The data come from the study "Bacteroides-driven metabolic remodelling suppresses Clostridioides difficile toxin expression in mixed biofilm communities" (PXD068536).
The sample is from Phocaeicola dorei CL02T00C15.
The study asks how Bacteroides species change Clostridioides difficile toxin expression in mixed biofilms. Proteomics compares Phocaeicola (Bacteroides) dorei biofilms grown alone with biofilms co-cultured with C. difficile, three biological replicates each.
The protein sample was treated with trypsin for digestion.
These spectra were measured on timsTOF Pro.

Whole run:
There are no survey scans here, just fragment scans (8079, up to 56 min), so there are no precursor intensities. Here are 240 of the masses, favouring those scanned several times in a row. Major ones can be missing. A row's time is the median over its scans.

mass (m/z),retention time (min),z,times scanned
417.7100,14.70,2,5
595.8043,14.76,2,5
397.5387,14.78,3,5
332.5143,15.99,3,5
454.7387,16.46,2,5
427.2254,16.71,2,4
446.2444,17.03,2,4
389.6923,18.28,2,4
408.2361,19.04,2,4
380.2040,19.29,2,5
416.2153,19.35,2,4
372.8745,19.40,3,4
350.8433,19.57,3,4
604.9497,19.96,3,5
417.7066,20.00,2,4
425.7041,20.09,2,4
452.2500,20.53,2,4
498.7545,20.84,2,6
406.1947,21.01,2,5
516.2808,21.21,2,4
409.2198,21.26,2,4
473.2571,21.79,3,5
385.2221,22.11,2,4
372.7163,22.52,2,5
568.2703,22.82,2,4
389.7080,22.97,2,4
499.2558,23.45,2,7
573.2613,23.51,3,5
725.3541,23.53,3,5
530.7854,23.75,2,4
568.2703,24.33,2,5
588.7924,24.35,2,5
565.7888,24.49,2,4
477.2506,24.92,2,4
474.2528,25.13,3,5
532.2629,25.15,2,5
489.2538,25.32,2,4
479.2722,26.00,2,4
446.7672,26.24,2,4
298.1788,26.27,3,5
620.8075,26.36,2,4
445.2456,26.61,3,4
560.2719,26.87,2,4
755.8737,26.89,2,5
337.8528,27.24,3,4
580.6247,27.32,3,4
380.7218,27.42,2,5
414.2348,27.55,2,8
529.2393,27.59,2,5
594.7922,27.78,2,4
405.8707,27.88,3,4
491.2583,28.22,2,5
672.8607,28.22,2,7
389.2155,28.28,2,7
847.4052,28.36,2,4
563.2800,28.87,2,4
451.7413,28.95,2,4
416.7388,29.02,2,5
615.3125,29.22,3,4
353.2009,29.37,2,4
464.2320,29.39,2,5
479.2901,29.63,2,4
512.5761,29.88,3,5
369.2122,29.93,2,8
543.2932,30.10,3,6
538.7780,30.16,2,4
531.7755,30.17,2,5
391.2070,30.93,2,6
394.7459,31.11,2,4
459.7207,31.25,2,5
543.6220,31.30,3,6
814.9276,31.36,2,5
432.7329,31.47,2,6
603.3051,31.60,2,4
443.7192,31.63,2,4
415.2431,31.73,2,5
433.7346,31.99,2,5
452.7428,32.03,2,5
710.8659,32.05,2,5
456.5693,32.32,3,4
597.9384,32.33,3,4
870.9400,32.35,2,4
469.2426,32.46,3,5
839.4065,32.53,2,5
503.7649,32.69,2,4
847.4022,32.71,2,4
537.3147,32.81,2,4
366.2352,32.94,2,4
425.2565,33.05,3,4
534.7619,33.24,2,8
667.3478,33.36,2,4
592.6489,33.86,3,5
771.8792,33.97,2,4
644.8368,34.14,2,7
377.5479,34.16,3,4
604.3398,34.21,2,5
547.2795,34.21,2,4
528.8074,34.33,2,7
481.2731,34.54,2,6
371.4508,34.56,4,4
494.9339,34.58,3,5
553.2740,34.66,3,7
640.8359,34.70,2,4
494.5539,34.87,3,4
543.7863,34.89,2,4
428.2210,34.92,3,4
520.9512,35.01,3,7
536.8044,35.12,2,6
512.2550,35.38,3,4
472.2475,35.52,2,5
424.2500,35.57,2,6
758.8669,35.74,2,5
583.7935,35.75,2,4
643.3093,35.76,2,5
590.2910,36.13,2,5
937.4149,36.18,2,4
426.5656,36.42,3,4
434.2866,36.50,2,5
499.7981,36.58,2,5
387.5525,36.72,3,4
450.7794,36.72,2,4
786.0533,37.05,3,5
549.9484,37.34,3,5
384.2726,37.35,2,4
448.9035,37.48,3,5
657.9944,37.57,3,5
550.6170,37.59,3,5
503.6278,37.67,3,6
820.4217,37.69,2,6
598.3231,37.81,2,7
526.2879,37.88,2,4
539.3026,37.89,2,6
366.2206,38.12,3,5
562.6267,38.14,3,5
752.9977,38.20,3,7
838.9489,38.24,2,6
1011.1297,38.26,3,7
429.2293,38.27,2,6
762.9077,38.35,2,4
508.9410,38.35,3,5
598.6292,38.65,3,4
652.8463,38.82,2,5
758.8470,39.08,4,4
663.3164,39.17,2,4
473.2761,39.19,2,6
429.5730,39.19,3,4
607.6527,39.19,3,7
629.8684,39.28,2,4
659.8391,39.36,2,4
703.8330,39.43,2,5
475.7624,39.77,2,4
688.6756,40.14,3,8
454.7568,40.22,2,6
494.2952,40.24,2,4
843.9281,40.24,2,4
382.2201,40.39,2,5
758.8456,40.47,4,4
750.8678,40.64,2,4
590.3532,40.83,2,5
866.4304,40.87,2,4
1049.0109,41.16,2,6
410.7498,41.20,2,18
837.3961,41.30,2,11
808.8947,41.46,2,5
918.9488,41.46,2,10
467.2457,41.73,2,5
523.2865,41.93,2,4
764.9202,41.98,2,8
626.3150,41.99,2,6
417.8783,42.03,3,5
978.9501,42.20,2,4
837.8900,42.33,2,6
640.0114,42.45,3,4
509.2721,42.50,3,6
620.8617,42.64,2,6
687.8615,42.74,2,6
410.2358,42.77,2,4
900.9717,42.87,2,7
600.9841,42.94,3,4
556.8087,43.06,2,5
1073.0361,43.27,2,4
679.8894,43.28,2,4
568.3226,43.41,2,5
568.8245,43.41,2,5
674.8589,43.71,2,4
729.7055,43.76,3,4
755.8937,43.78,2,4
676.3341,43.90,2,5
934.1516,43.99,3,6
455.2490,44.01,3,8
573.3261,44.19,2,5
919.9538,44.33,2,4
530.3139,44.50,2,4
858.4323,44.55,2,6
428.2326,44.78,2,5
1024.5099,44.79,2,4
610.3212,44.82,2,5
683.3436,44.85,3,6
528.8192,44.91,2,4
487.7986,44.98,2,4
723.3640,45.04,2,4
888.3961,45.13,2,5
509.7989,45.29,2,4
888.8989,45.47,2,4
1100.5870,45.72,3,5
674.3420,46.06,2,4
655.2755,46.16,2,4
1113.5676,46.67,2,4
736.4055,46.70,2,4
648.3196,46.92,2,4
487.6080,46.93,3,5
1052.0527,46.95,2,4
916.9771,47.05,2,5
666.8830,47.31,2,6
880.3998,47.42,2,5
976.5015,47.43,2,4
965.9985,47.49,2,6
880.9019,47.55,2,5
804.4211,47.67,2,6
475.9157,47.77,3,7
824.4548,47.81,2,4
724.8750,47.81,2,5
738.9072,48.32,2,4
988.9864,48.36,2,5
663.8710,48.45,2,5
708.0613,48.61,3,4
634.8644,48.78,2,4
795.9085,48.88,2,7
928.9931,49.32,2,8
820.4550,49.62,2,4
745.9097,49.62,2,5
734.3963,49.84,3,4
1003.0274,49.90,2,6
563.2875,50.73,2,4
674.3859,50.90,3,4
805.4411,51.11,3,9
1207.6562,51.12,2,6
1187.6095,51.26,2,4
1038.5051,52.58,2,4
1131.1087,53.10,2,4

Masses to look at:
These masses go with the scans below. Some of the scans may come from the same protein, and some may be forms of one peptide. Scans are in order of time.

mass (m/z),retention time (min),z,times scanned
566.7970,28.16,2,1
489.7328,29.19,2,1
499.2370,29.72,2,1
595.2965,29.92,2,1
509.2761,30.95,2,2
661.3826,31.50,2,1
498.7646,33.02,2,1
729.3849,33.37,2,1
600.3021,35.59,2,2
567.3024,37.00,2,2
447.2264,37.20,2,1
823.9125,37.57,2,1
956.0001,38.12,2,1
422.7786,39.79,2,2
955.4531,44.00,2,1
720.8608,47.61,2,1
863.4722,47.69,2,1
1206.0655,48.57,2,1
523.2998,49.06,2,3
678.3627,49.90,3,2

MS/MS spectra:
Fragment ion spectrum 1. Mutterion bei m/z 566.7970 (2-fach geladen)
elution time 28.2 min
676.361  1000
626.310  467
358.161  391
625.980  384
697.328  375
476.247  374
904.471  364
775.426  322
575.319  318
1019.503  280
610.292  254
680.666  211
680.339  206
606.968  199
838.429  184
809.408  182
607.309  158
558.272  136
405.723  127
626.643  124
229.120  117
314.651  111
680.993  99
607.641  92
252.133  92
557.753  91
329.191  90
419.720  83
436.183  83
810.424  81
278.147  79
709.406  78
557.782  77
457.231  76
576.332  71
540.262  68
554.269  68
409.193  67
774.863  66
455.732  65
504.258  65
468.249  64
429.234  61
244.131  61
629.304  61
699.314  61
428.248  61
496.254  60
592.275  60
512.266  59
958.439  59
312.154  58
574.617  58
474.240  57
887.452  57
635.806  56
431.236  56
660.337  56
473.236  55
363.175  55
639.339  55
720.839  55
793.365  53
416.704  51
Identified fragments: 476.247 y4 | 575.319 y5 +V | 676.361 y6 +T | 775.426 y7 +V | 904.471 y8 +E | 1019.503 y9 +D | 229.120 b2 +ID | 358.161 b3 +E | 457.231 b4 +V | 558.272 b5 +T | 887.452 y8-NH3 | 540.262 b5-H2O | 639.339 b6-H2O | 429.234 a4 | 557.782 p-H2O++
Top hit: IDEVTVTAER
P(correct): 99%
From: TonB-dependent receptor (DWW04_14095, A0A412Z3U8)

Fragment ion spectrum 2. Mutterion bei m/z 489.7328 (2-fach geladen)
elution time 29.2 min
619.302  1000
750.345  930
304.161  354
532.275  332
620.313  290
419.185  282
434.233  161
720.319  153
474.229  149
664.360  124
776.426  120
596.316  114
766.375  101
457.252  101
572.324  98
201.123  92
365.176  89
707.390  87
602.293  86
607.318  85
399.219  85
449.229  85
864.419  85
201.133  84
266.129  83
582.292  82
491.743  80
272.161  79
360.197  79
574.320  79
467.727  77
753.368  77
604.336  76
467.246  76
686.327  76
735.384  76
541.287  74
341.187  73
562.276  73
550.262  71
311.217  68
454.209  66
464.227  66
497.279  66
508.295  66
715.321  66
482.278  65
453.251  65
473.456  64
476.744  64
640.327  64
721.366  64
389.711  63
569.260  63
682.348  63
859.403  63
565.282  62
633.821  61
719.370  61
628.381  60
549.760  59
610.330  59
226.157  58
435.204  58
Identified fragments: 304.161 y2 +ER | 419.185 y3 +D | 532.275 y4 +L | 619.302 y5 +S | 750.345 y6 +M | 201.123 a2
Top hit: EVMSLDER
P(correct): 99%
From: Nitroreductase (CE91St7_18870, A0A076IM69)

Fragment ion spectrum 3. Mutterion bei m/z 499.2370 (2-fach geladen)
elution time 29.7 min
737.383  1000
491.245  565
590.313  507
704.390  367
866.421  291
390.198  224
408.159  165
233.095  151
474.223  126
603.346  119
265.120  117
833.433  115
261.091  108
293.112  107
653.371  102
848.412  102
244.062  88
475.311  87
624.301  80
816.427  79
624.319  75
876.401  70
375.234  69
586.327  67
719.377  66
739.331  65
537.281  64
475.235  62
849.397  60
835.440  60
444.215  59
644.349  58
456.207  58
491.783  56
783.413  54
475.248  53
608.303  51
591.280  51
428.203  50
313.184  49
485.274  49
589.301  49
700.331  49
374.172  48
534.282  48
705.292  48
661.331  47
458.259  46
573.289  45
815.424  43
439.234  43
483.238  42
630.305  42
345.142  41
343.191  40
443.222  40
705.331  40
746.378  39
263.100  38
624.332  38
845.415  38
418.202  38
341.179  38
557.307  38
Identified fragments: 390.198 y3 +NEK | 491.245 y4 +T | 590.313 y5 +V | 737.383 y6 +F | 866.421 y7 +E | 261.091 b2 +ME | 408.159 b3 +F | 474.223 y4-NH3 | 573.289 y5-NH3 | 719.377 y6-H2O | 848.412 y7-H2O | 849.397 y7-NH3 | 705.292 b6-NH3 | 233.095 a2 | 345.142 internal-TNE
Top hit: MEFVTNEK
P(correct): 99%
From: Malate dehydrogenase (CE91St7_05590, A0A076ITJ0)

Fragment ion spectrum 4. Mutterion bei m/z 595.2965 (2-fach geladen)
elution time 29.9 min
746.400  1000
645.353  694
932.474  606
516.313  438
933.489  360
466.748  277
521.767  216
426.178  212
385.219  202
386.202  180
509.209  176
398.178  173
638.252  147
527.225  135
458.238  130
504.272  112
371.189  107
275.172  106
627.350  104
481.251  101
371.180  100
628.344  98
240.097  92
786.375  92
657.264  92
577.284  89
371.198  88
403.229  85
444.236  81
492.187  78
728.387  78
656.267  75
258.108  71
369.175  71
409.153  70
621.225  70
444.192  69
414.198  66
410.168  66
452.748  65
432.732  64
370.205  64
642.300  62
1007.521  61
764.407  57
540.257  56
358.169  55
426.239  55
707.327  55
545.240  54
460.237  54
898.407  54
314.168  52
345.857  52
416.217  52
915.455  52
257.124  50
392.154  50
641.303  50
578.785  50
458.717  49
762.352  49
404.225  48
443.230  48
Identified fragments: 275.172 y2 +QK | 403.229 y3 +Q | 516.313 y4 +I | 645.353 y5 +E | 746.400 y6 +T | 932.474 y7 +W | 466.748 y7++ | 258.108 b2 +EQ | 444.192 b3 +W | 545.240 b4 +T | 385.219 y3-H2O | 386.202 y3-NH3 | 627.350 y5-H2O | 728.387 y6-H2O | 915.455 y7-NH3 | 458.238 y7-NH3++ | 521.767 y8-H2O++ | 240.097 b2-H2O | 426.178 b3-H2O | 527.225 b4-H2O | 656.267 b5-H2O | 657.264 b5-NH3 | 898.407 b7-NH3 | 257.124 internal-QQ | 370.205 internal-IQQ | 371.189 internal-EIQ
Top hit: EQWTEIQQK
P(correct): 99%
From: Malate dehydrogenase (CE91St7_05590, A0A076ITJ0)

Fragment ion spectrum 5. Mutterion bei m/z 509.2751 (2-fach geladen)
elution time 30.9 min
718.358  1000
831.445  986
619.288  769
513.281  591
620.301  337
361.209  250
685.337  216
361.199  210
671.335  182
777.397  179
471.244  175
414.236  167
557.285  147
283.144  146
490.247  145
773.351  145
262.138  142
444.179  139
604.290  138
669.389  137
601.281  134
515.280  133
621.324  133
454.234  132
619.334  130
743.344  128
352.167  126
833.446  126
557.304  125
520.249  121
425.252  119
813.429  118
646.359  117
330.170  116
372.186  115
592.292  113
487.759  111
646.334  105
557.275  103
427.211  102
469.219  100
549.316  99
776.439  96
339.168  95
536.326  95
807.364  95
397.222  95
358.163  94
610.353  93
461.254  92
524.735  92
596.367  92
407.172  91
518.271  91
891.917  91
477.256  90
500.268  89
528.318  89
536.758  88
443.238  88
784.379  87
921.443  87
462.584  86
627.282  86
Identified fragments: 262.138 y2 +DK | 361.209 y3 +V | 490.247 y4 +E | 619.288 y5 +E | 718.358 y6 +V | 831.445 y7 +L | 601.281 y5-H2O | 813.429 y7-H2O | 500.268 p-H2O++ | 471.244 internal-LVEE
Top hit: SVLVEEVDK
P(correct): 99%
From: Trigger factor (tig, A0A5C6KD54)

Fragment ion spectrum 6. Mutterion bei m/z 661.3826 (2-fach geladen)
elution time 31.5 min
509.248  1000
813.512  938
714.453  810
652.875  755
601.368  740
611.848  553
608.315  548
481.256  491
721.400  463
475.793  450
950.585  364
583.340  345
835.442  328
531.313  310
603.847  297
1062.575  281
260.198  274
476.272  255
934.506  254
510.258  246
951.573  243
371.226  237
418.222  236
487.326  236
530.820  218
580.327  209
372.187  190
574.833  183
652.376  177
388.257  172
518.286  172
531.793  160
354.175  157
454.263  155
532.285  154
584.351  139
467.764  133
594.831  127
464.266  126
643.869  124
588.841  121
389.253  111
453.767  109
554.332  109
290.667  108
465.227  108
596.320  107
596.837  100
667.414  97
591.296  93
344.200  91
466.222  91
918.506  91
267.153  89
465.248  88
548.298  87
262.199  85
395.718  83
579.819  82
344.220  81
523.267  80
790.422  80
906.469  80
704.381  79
Identified fragments: 260.198 y2 +LK | 388.257 y3 +Q | 487.326 y4 +V | 601.368 y5 +N | 714.453 y6 +I | 813.512 y7 +V | 950.585 y8 +H | 475.793 y8++ | 583.340 y10++ +SQ | 611.848 y11++ +G | 372.187 b4 | 509.248 b5 +H | 608.315 b6 +V | 721.400 b7 +I | 835.442 b8 +N | 418.222 b8++ | 934.506 b9 +V | 467.764 b9++ | 1062.575 b10 +Q | 531.793 b10++ | 371.226 y3-NH3 | 584.351 y5-NH3 | 531.313 y9-NH3++ | 574.833 y10-NH3++ | 354.175 b4-H2O | 591.296 b6-NH3 | 704.381 b7-NH3 | 523.267 b10-NH3++ | 579.819 b11-NH3++ | 481.256 a5 | 652.376 p-H2O++ | 652.875 p-NH3++ | 464.266 internal-HVIN
Top hit: VGSQHVINVQLK
P(correct): 99%
From: TonB-dependent receptor (F2Z07_03435, A0A6L3IW14)

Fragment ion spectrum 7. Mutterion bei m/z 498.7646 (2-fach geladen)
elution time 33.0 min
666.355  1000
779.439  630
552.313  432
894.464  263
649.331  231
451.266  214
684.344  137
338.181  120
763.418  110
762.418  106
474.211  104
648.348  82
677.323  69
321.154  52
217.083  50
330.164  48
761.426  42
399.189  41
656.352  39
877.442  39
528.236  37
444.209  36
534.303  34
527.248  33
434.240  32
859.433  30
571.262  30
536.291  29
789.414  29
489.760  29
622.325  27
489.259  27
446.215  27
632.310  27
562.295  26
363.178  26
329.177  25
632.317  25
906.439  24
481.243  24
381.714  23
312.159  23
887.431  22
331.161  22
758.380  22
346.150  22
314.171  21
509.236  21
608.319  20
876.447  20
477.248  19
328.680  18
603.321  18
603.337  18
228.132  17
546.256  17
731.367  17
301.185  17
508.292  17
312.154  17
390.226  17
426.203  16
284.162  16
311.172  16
Identified fragments: 338.181 y2 +YR | 451.266 y3 +I | 666.355 y5 +QS | 779.439 y6 +L | 390.226 y6++ | 217.083 b2 +DT | 330.164 b3 +L | 321.154 y2-NH3 | 434.240 y3-NH3 | 648.348 y5-H2O | 649.331 y5-NH3 | 761.426 y6-H2O | 762.418 y6-NH3 | 381.714 y6-NH3++ | 312.154 b3-H2O | 527.248 b5-H2O | 489.259 p-H2O++ | 489.760 p-H2O++ 13C | 763.418 y6-NH3 13C
Top hit: DTLQSIYR with an M+1 precursor
P(correct): 90%
From: Glycosyltransferase 2-like domain-containing protein (CE91St7_38130, A0AA37KI06)

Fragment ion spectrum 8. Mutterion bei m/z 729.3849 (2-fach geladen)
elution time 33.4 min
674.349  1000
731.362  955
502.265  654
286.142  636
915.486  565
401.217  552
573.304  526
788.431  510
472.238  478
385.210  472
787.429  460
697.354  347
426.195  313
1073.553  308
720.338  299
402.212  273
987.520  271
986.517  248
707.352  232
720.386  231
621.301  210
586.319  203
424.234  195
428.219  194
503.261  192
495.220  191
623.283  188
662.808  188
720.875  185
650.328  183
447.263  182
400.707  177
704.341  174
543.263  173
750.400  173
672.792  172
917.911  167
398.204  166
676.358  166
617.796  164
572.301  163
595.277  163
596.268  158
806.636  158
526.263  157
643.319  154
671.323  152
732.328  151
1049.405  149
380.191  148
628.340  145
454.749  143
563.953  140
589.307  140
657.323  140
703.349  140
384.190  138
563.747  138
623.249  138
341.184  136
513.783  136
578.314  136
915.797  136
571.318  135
Identified fragments: no assignments
Top hit: unknown

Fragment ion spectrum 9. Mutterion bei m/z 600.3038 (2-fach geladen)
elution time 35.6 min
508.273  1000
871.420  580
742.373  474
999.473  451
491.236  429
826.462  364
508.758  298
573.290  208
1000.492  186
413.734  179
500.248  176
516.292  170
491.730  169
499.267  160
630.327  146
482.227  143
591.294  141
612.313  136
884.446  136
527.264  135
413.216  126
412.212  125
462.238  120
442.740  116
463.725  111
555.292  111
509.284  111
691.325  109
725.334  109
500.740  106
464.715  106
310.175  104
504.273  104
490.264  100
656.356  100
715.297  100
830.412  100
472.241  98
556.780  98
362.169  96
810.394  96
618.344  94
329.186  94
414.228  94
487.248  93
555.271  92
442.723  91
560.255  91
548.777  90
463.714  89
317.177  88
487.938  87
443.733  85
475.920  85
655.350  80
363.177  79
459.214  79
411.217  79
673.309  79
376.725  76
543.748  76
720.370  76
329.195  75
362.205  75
Identified fragments: 310.175 y2 +YK | 411.217 y3 +T | 508.273 y4 +P | 655.350 y5 +F | 742.373 y6 +S | 871.420 y7 +E | 999.473 y8 +Q | 500.248 y8++ | 556.780 y9++ +L | 329.186 b3 +SLQ | 490.264 y4-H2O | 363.177 y6-NH3++ | 491.236 y8-H2O++ | 491.730 y8-NH3++ | 591.294 p-H2O++ | 362.169 internal-PTY
Top hit: SLQESFPTYK
P(correct): 99%
From: Nitroreductase (CE91St7_18870, A0A076IM69)

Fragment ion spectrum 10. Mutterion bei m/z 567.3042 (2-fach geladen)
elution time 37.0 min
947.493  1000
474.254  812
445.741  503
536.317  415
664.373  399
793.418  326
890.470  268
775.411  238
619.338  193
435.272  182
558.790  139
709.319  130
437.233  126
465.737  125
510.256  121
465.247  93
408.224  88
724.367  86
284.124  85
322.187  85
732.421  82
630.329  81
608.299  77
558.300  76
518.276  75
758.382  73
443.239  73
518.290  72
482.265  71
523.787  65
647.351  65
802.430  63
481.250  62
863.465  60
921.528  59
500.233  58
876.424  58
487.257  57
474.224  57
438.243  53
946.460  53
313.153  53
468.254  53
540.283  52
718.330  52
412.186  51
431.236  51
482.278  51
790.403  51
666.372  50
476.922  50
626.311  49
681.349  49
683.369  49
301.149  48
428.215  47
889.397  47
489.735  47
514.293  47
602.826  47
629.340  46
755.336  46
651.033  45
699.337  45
Identified fragments: 322.187 y2 +FR | 435.272 y3 +I | 536.317 y4 +T | 664.373 y5 +Q | 793.418 y6 +E | 890.470 y7 +P | 445.741 y7++ | 947.493 y8 +G | 474.254 y8++ | 523.787 y9++ +V | 699.337 b7 | 647.351 y5-NH3 | 775.411 y6-H2O | 437.233 y7-NH3++ | 465.247 y8-H2O++ | 465.737 y8-NH3++ | 558.300 p-H2O++ | 558.790 p-NH3++ | 284.124 internal-GPE
Top hit: SVGPEQTIFR
P(correct): 99%
From: Pyrroline-5-carboxylate reductase (proC, A0AA95HMX4)

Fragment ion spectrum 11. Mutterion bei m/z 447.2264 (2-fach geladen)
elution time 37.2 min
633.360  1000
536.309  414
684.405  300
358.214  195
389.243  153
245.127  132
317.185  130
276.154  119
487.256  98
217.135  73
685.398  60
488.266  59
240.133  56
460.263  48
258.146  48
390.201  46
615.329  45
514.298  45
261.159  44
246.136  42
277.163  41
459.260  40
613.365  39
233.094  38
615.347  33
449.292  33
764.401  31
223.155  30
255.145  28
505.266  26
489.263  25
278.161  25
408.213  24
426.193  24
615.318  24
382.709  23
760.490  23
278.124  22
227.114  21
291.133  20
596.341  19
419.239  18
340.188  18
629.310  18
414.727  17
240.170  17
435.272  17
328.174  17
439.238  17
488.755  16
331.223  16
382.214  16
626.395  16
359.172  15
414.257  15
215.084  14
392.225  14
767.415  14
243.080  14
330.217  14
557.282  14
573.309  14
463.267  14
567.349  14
Identified fragments: 276.154 y2 +EK | 389.243 y3 +I | 536.309 y4 +F | 633.360 y5 +P | 317.185 y5++ | 764.401 y6 +M | 382.709 y6++ | 258.146 y2-H2O | 615.347 y5-H2O | 243.080 b2-H2O | 233.094 a2 | 217.135 internal-PF-CO | 245.127 internal-PF | 261.159 internal-FI | 358.214 internal-PFI | 390.201 internal-FIE | 487.256 internal-PFIE
Top hit: EMPFIEK
P(correct): 99%
From: TlpA family protein disulfide reductase (F2Y51_03190, A0A4Q5HTY2)

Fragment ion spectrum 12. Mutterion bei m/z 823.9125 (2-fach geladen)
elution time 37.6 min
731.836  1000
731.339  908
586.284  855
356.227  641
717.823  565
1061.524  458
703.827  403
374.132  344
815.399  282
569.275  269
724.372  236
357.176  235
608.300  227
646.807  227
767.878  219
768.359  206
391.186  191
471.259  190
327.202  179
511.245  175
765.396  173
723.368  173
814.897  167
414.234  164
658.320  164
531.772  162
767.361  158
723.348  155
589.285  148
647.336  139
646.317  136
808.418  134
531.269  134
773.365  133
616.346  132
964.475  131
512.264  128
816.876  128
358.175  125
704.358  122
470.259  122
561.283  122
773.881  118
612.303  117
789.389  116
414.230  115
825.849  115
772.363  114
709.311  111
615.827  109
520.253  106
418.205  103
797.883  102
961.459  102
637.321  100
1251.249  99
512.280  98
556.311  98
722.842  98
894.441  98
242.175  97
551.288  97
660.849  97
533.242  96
Identified fragments: 964.475 y9 | 1061.524 y10 +P | 531.269 y10++ | 717.823 y14++ | 767.361 y15++ +V | 327.202 b3 +IVN | 414.234 b4 +S | 471.259 b5 +G | 586.284 b6 +D | 709.311 y14-NH3++ | 814.897 p-H2O++ | 815.399 p-NH3++ | 374.132 internal-NSGD | 531.772 y10++ 13C
Top hit: IVNSGDPAEAFEAAQK
P(correct): 90%
From: Small ribosomal subunit protein uS14 (rpsN, A0AA95KMS1)

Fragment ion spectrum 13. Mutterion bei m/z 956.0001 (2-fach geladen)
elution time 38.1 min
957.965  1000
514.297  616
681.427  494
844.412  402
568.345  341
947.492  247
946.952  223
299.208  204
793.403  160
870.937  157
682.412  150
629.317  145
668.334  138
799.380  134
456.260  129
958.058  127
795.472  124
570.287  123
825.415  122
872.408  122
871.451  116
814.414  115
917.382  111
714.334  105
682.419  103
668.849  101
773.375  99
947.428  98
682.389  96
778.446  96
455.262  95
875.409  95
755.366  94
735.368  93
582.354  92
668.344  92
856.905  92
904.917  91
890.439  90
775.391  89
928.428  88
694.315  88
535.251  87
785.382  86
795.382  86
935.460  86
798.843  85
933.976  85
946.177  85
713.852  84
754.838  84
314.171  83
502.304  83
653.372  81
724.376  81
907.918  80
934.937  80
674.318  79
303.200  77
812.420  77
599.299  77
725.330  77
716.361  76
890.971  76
Identified fragments: 514.297 y4 | 629.317 y5 +D | 716.361 y6 +S | 773.375 y7 +G | 844.412 y8 +A | 870.937 y17++ | 455.262 b5 | 568.345 b6 +I | 681.427 b7 +I | 795.472 b8 +N | 755.366 y7-H2O | 778.446 b8-NH3 | 947.492 p-NH3++
Top hit: VAGVQIINSGQAGSDPEIR
P(correct): 99%
From: TonB-dependent receptor (F2Z07_03435, A0A6L3IW14)

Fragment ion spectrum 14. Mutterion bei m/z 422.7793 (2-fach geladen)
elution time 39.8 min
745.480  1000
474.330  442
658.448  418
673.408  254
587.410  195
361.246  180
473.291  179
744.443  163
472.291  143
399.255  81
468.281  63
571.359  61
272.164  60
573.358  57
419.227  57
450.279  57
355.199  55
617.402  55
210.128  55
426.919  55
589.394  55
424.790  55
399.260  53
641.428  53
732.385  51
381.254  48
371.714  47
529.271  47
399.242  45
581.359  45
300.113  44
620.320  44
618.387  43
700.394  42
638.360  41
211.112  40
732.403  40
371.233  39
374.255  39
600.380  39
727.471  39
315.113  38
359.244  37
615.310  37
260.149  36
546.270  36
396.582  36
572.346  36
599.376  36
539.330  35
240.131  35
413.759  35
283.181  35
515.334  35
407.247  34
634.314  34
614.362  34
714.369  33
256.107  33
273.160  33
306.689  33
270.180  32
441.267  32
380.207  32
Identified fragments: 361.246 y3 +TLK | 474.330 y4 +L | 587.410 y5 +L | 658.448 y6 +A | 745.480 y7 +S | 371.233 b4 | 641.428 y6-NH3 | 727.471 y7-H2O | 240.131 b3-H2O | 399.260 internal-ALLT
Top hit: VSALLTLK
P(correct): 99%
From: Trigger factor (tig, A0A5C6KD54)

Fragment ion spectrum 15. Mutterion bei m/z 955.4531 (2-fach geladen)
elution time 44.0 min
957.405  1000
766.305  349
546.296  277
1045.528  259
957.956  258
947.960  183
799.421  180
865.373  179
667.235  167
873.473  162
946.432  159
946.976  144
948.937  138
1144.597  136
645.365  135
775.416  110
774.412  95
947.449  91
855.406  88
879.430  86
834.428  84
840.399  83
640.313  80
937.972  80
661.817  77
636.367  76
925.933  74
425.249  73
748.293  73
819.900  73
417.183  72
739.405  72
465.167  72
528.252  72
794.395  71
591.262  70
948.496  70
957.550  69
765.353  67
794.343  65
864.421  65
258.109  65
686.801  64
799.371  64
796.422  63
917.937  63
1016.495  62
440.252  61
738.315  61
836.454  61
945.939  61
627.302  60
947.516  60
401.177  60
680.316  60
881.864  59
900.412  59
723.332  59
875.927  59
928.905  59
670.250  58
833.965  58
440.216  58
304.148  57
Identified fragments: no assignments
Top hit: not identified

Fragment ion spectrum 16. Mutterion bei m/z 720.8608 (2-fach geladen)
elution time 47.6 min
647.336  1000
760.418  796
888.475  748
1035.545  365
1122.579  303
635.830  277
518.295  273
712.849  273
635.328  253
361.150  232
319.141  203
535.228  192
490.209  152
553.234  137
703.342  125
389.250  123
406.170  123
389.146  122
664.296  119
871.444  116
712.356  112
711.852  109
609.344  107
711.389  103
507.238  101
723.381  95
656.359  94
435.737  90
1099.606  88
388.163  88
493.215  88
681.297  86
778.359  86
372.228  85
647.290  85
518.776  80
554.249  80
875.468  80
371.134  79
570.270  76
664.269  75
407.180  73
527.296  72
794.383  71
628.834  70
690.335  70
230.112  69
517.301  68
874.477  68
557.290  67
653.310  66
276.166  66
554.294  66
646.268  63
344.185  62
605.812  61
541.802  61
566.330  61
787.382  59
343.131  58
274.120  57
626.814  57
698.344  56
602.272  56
Identified fragments: 276.166 y2 +TR | 389.250 y3 +I | 518.295 y4 +E | 647.336 y5 +E | 760.418 y6 +I | 888.475 y7 +Q | 1035.545 y8 +F | 1122.579 y9 +S | 635.328 y10++ +F | 319.141 b3 +GNF | 406.170 b4 +S | 553.234 b5 +F | 681.297 b6 +Q | 794.383 b7 +I | 372.228 y3-NH3 | 871.444 y7-NH3 | 435.737 y7-H2O++ | 626.814 y10-NH3++ | 388.163 b4-H2O | 389.146 b4-NH3 | 535.228 b5-H2O | 664.269 b6-NH3 | 711.852 p-H2O++ | 635.830 y10++ 13C | 712.356 p-H2O++ 13C
Top hit: GNFSFQIEEITR
P(correct): 99%
From: a variant or close relative of Trigger factor (tig, A0A5C6KD54)

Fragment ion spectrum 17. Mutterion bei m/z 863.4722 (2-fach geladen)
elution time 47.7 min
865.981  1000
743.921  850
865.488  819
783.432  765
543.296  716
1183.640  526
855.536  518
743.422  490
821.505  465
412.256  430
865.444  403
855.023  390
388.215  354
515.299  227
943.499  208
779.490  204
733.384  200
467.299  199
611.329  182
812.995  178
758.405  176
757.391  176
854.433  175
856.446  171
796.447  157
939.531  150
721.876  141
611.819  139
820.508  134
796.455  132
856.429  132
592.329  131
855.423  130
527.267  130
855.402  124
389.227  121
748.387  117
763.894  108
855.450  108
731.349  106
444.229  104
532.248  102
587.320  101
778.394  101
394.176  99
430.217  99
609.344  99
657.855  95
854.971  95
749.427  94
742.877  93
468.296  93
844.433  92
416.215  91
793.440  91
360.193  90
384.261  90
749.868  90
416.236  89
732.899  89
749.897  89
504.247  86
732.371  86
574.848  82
Identified fragments: 388.215 y4 | 587.320 y6 +AQ | 783.432 y8 +PV | 939.531 y10 +GV | 1183.640 y12 +PF | 592.329 y12++ | 657.855 y13++ +M | 721.876 y14++ +Q | 757.391 y15++ +A | 412.256 b4 | 543.296 b5 +M | 844.433 b8 +PFG | 943.499 b9 +V | 865.488 y9-NH3 | 748.387 y15-H2O++ | 384.261 a4 | 515.299 a5 | 854.971 p-NH3++
Top hit: LVAQMPFGVPVAQPGSK
P(correct): 99%
From: Nitroreductase (CE91St7_18870, A0A076IM69)

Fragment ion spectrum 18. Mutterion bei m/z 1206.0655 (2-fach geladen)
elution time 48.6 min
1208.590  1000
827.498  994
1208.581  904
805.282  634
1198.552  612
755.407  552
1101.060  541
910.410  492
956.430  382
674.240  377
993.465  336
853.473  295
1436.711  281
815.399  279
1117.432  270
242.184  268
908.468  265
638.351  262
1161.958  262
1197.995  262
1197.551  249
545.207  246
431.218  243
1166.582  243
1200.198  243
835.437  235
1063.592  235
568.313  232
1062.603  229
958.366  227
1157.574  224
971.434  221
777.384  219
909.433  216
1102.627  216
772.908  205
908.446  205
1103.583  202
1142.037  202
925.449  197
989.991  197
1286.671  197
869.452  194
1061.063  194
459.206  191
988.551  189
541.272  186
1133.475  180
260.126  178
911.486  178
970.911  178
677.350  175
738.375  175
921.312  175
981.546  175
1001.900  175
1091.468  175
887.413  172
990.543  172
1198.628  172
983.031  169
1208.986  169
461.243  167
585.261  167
Identified fragments: 827.498 y8 | 1102.627 y11 +SST | 1436.711 y14 +NYG | 869.452 y17++ +MGL | 545.207 b4 | 674.240 b5 +E | 805.282 b6 +M | 242.184 y2-H2O | 925.449 y18-NH3++ | 989.991 y19-NH3++ | 958.366 b8-NH3 | 1197.551 p-NH3++ | 568.313 internal-PATNLA
Top hit: DNWEEMGLNYGSSTPATNLAIK
P(correct): 25%
Other candidates: another sequence or form 75%
From: RagB/SusD family nutrient uptake outer membrane protein (E1J06_02625, A0AAX2R0N8), if the peptide is right

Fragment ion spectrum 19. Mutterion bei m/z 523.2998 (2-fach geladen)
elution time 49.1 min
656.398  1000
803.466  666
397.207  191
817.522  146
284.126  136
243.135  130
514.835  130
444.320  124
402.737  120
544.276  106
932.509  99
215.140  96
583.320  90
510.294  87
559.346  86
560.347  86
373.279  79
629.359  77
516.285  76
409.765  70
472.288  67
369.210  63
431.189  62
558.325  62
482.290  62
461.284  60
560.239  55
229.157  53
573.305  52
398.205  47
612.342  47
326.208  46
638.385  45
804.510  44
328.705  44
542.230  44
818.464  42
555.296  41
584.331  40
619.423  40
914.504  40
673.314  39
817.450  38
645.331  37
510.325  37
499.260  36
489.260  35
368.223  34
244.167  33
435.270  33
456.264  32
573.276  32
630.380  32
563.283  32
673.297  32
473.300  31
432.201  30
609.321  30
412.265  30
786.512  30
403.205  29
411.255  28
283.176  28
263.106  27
Identified fragments: 373.279 y3 +LLK | 444.320 y4 +A | 559.346 y5 +D | 656.398 y6 +P | 328.705 y6++ | 803.466 y7 +F | 932.509 y8 +E | 243.135 b2 +LE | 673.314 b6 | 638.385 y6-H2O | 914.504 y8-H2O | 215.140 a2 | 284.126 internal-PDA | 397.207 internal-PDAL | 431.189 internal-FPDA | 510.294 internal-PDALL
Top hit: LEFPDALLK
P(correct): 99%
From: Trigger factor (tig, A0A5C6KD54)

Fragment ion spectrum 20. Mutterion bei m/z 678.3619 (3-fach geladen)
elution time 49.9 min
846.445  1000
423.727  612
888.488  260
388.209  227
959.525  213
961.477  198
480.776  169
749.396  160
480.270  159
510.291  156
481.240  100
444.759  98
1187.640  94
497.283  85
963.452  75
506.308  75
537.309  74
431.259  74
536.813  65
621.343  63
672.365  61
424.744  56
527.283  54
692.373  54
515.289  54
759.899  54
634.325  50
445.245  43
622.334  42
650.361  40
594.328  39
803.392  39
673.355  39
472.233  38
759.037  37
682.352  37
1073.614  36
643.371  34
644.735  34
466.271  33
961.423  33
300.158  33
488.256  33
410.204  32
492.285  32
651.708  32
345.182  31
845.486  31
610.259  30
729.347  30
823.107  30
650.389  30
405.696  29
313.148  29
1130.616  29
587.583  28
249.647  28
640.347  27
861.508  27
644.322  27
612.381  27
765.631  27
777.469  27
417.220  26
Identified fragments: 506.308 y4 | 621.343 y5 +D | 692.373 y6 +A | 749.396 y7 +G | 846.445 y8 +P | 423.727 y8++ | 961.477 y9 +D | 481.240 y9++ | 759.899 y14++ | 515.289 b5 | 388.209 b7++ +YP | 888.488 b8 +L | 444.759 b8++ | 959.525 b9 +A | 480.270 b9++ | 536.813 b10++ +L | 1187.640 b11 +D | 594.328 b11++ | 472.233 y9-H2O++ | 497.283 b5-H2O | 672.365 p-H2O+++ | 300.158 internal-ALD | 445.245 internal-YPLA | 510.291 internal-PLALD | 480.776 b9++ 13C | 537.309 b10++ 13C
Top hit: RTGVTYPLALDPGADIFAR
P(correct): 99%
From: TlpA family protein disulfide reductase (F2Y51_03190, A0A4Q5HTY2)

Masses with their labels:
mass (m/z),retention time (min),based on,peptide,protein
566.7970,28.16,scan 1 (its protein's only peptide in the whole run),IDEVTVTAER,TonB-dependent receptor (A0A412Z3U8) (rests on one peptide)
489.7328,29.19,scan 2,EVMSLDER,Nitroreductase (A0A076IM69)
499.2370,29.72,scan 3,MEFVTNEK,Malate dehydrogenase (A0A076ITJ0)
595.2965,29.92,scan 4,EQWTEIQQK,Malate dehydrogenase (A0A076ITJ0)
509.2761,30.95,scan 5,SVLVEEVDK,tig
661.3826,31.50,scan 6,VGSQHVINVQLK,TonB-dependent receptor (A0A6L3IW14)
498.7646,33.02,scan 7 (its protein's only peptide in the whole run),DTLQSIYR with an M+1 precursor,Glycosyltransferase 2-like domain-containing protein (A0AA37KI06) (rests on one peptide)
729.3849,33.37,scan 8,unknown,-
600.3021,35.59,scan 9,SLQESFPTYK,Nitroreductase (A0A076IM69)
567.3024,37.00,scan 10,SVGPEQTIFR,proC
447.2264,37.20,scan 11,EMPFIEK,TlpA family protein disulfide reductase (A0A4Q5HTY2)
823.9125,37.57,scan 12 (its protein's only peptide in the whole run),IVNSGDPAEAFEAAQK,rpsN (rests on one peptide)
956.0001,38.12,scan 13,VAGVQIINSGQAGSDPEIR,TonB-dependent receptor (A0A6L3IW14)
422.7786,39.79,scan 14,VSALLTLK,tig
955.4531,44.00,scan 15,unknown,-
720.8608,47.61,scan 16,GNFSFQIEEITR,a variant or close relative of tig
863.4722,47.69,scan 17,LVAQMPFGVPVAQPGSK,Nitroreductase (A0A076IM69)
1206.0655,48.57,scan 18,DNWEEMGLNYGSSTPATNLAIK (only a guess),"RagB/SusD family nutrient uptake outer membrane protein (A0AAX2R0N8), if the peptide is right"
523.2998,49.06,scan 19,LEFPDALLK,tig
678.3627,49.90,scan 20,RTGVTYPLALDPGADIFAR,TlpA family protein disulfide reductase (A0A4Q5HTY2)

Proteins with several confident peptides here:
- Scans 2, 9 and 17: 3 peptides of Nitroreductase (CE91St7_18870, A0A076IM69). These scans cover residues 108-117 and 171-195 of its 201 residues.
- Scans 3 and 4: 2 peptides of Malate dehydrogenase (CE91St7_05590, A0A076ITJ0). These scans cover residues 1-8 and 210-218 of its 333 residues.
- Scans 5, 14, 16 and 19: 4 peptides of Trigger factor (tig, A0A5C6KD54) or of its close relatives.
- Scans 6 and 13: 2 peptides of TonB-dependent receptor (F2Z07_03435, A0A6L3IW14). These scans cover residues 96-107 and 157-175 of its 1012 residues.
- Scans 11 and 20: 2 peptides of TlpA family protein disulfide reductase (F2Y51_03190, A0A4Q5HTY2). These scans cover residues 78-84 and 116-134 of its 180 residues.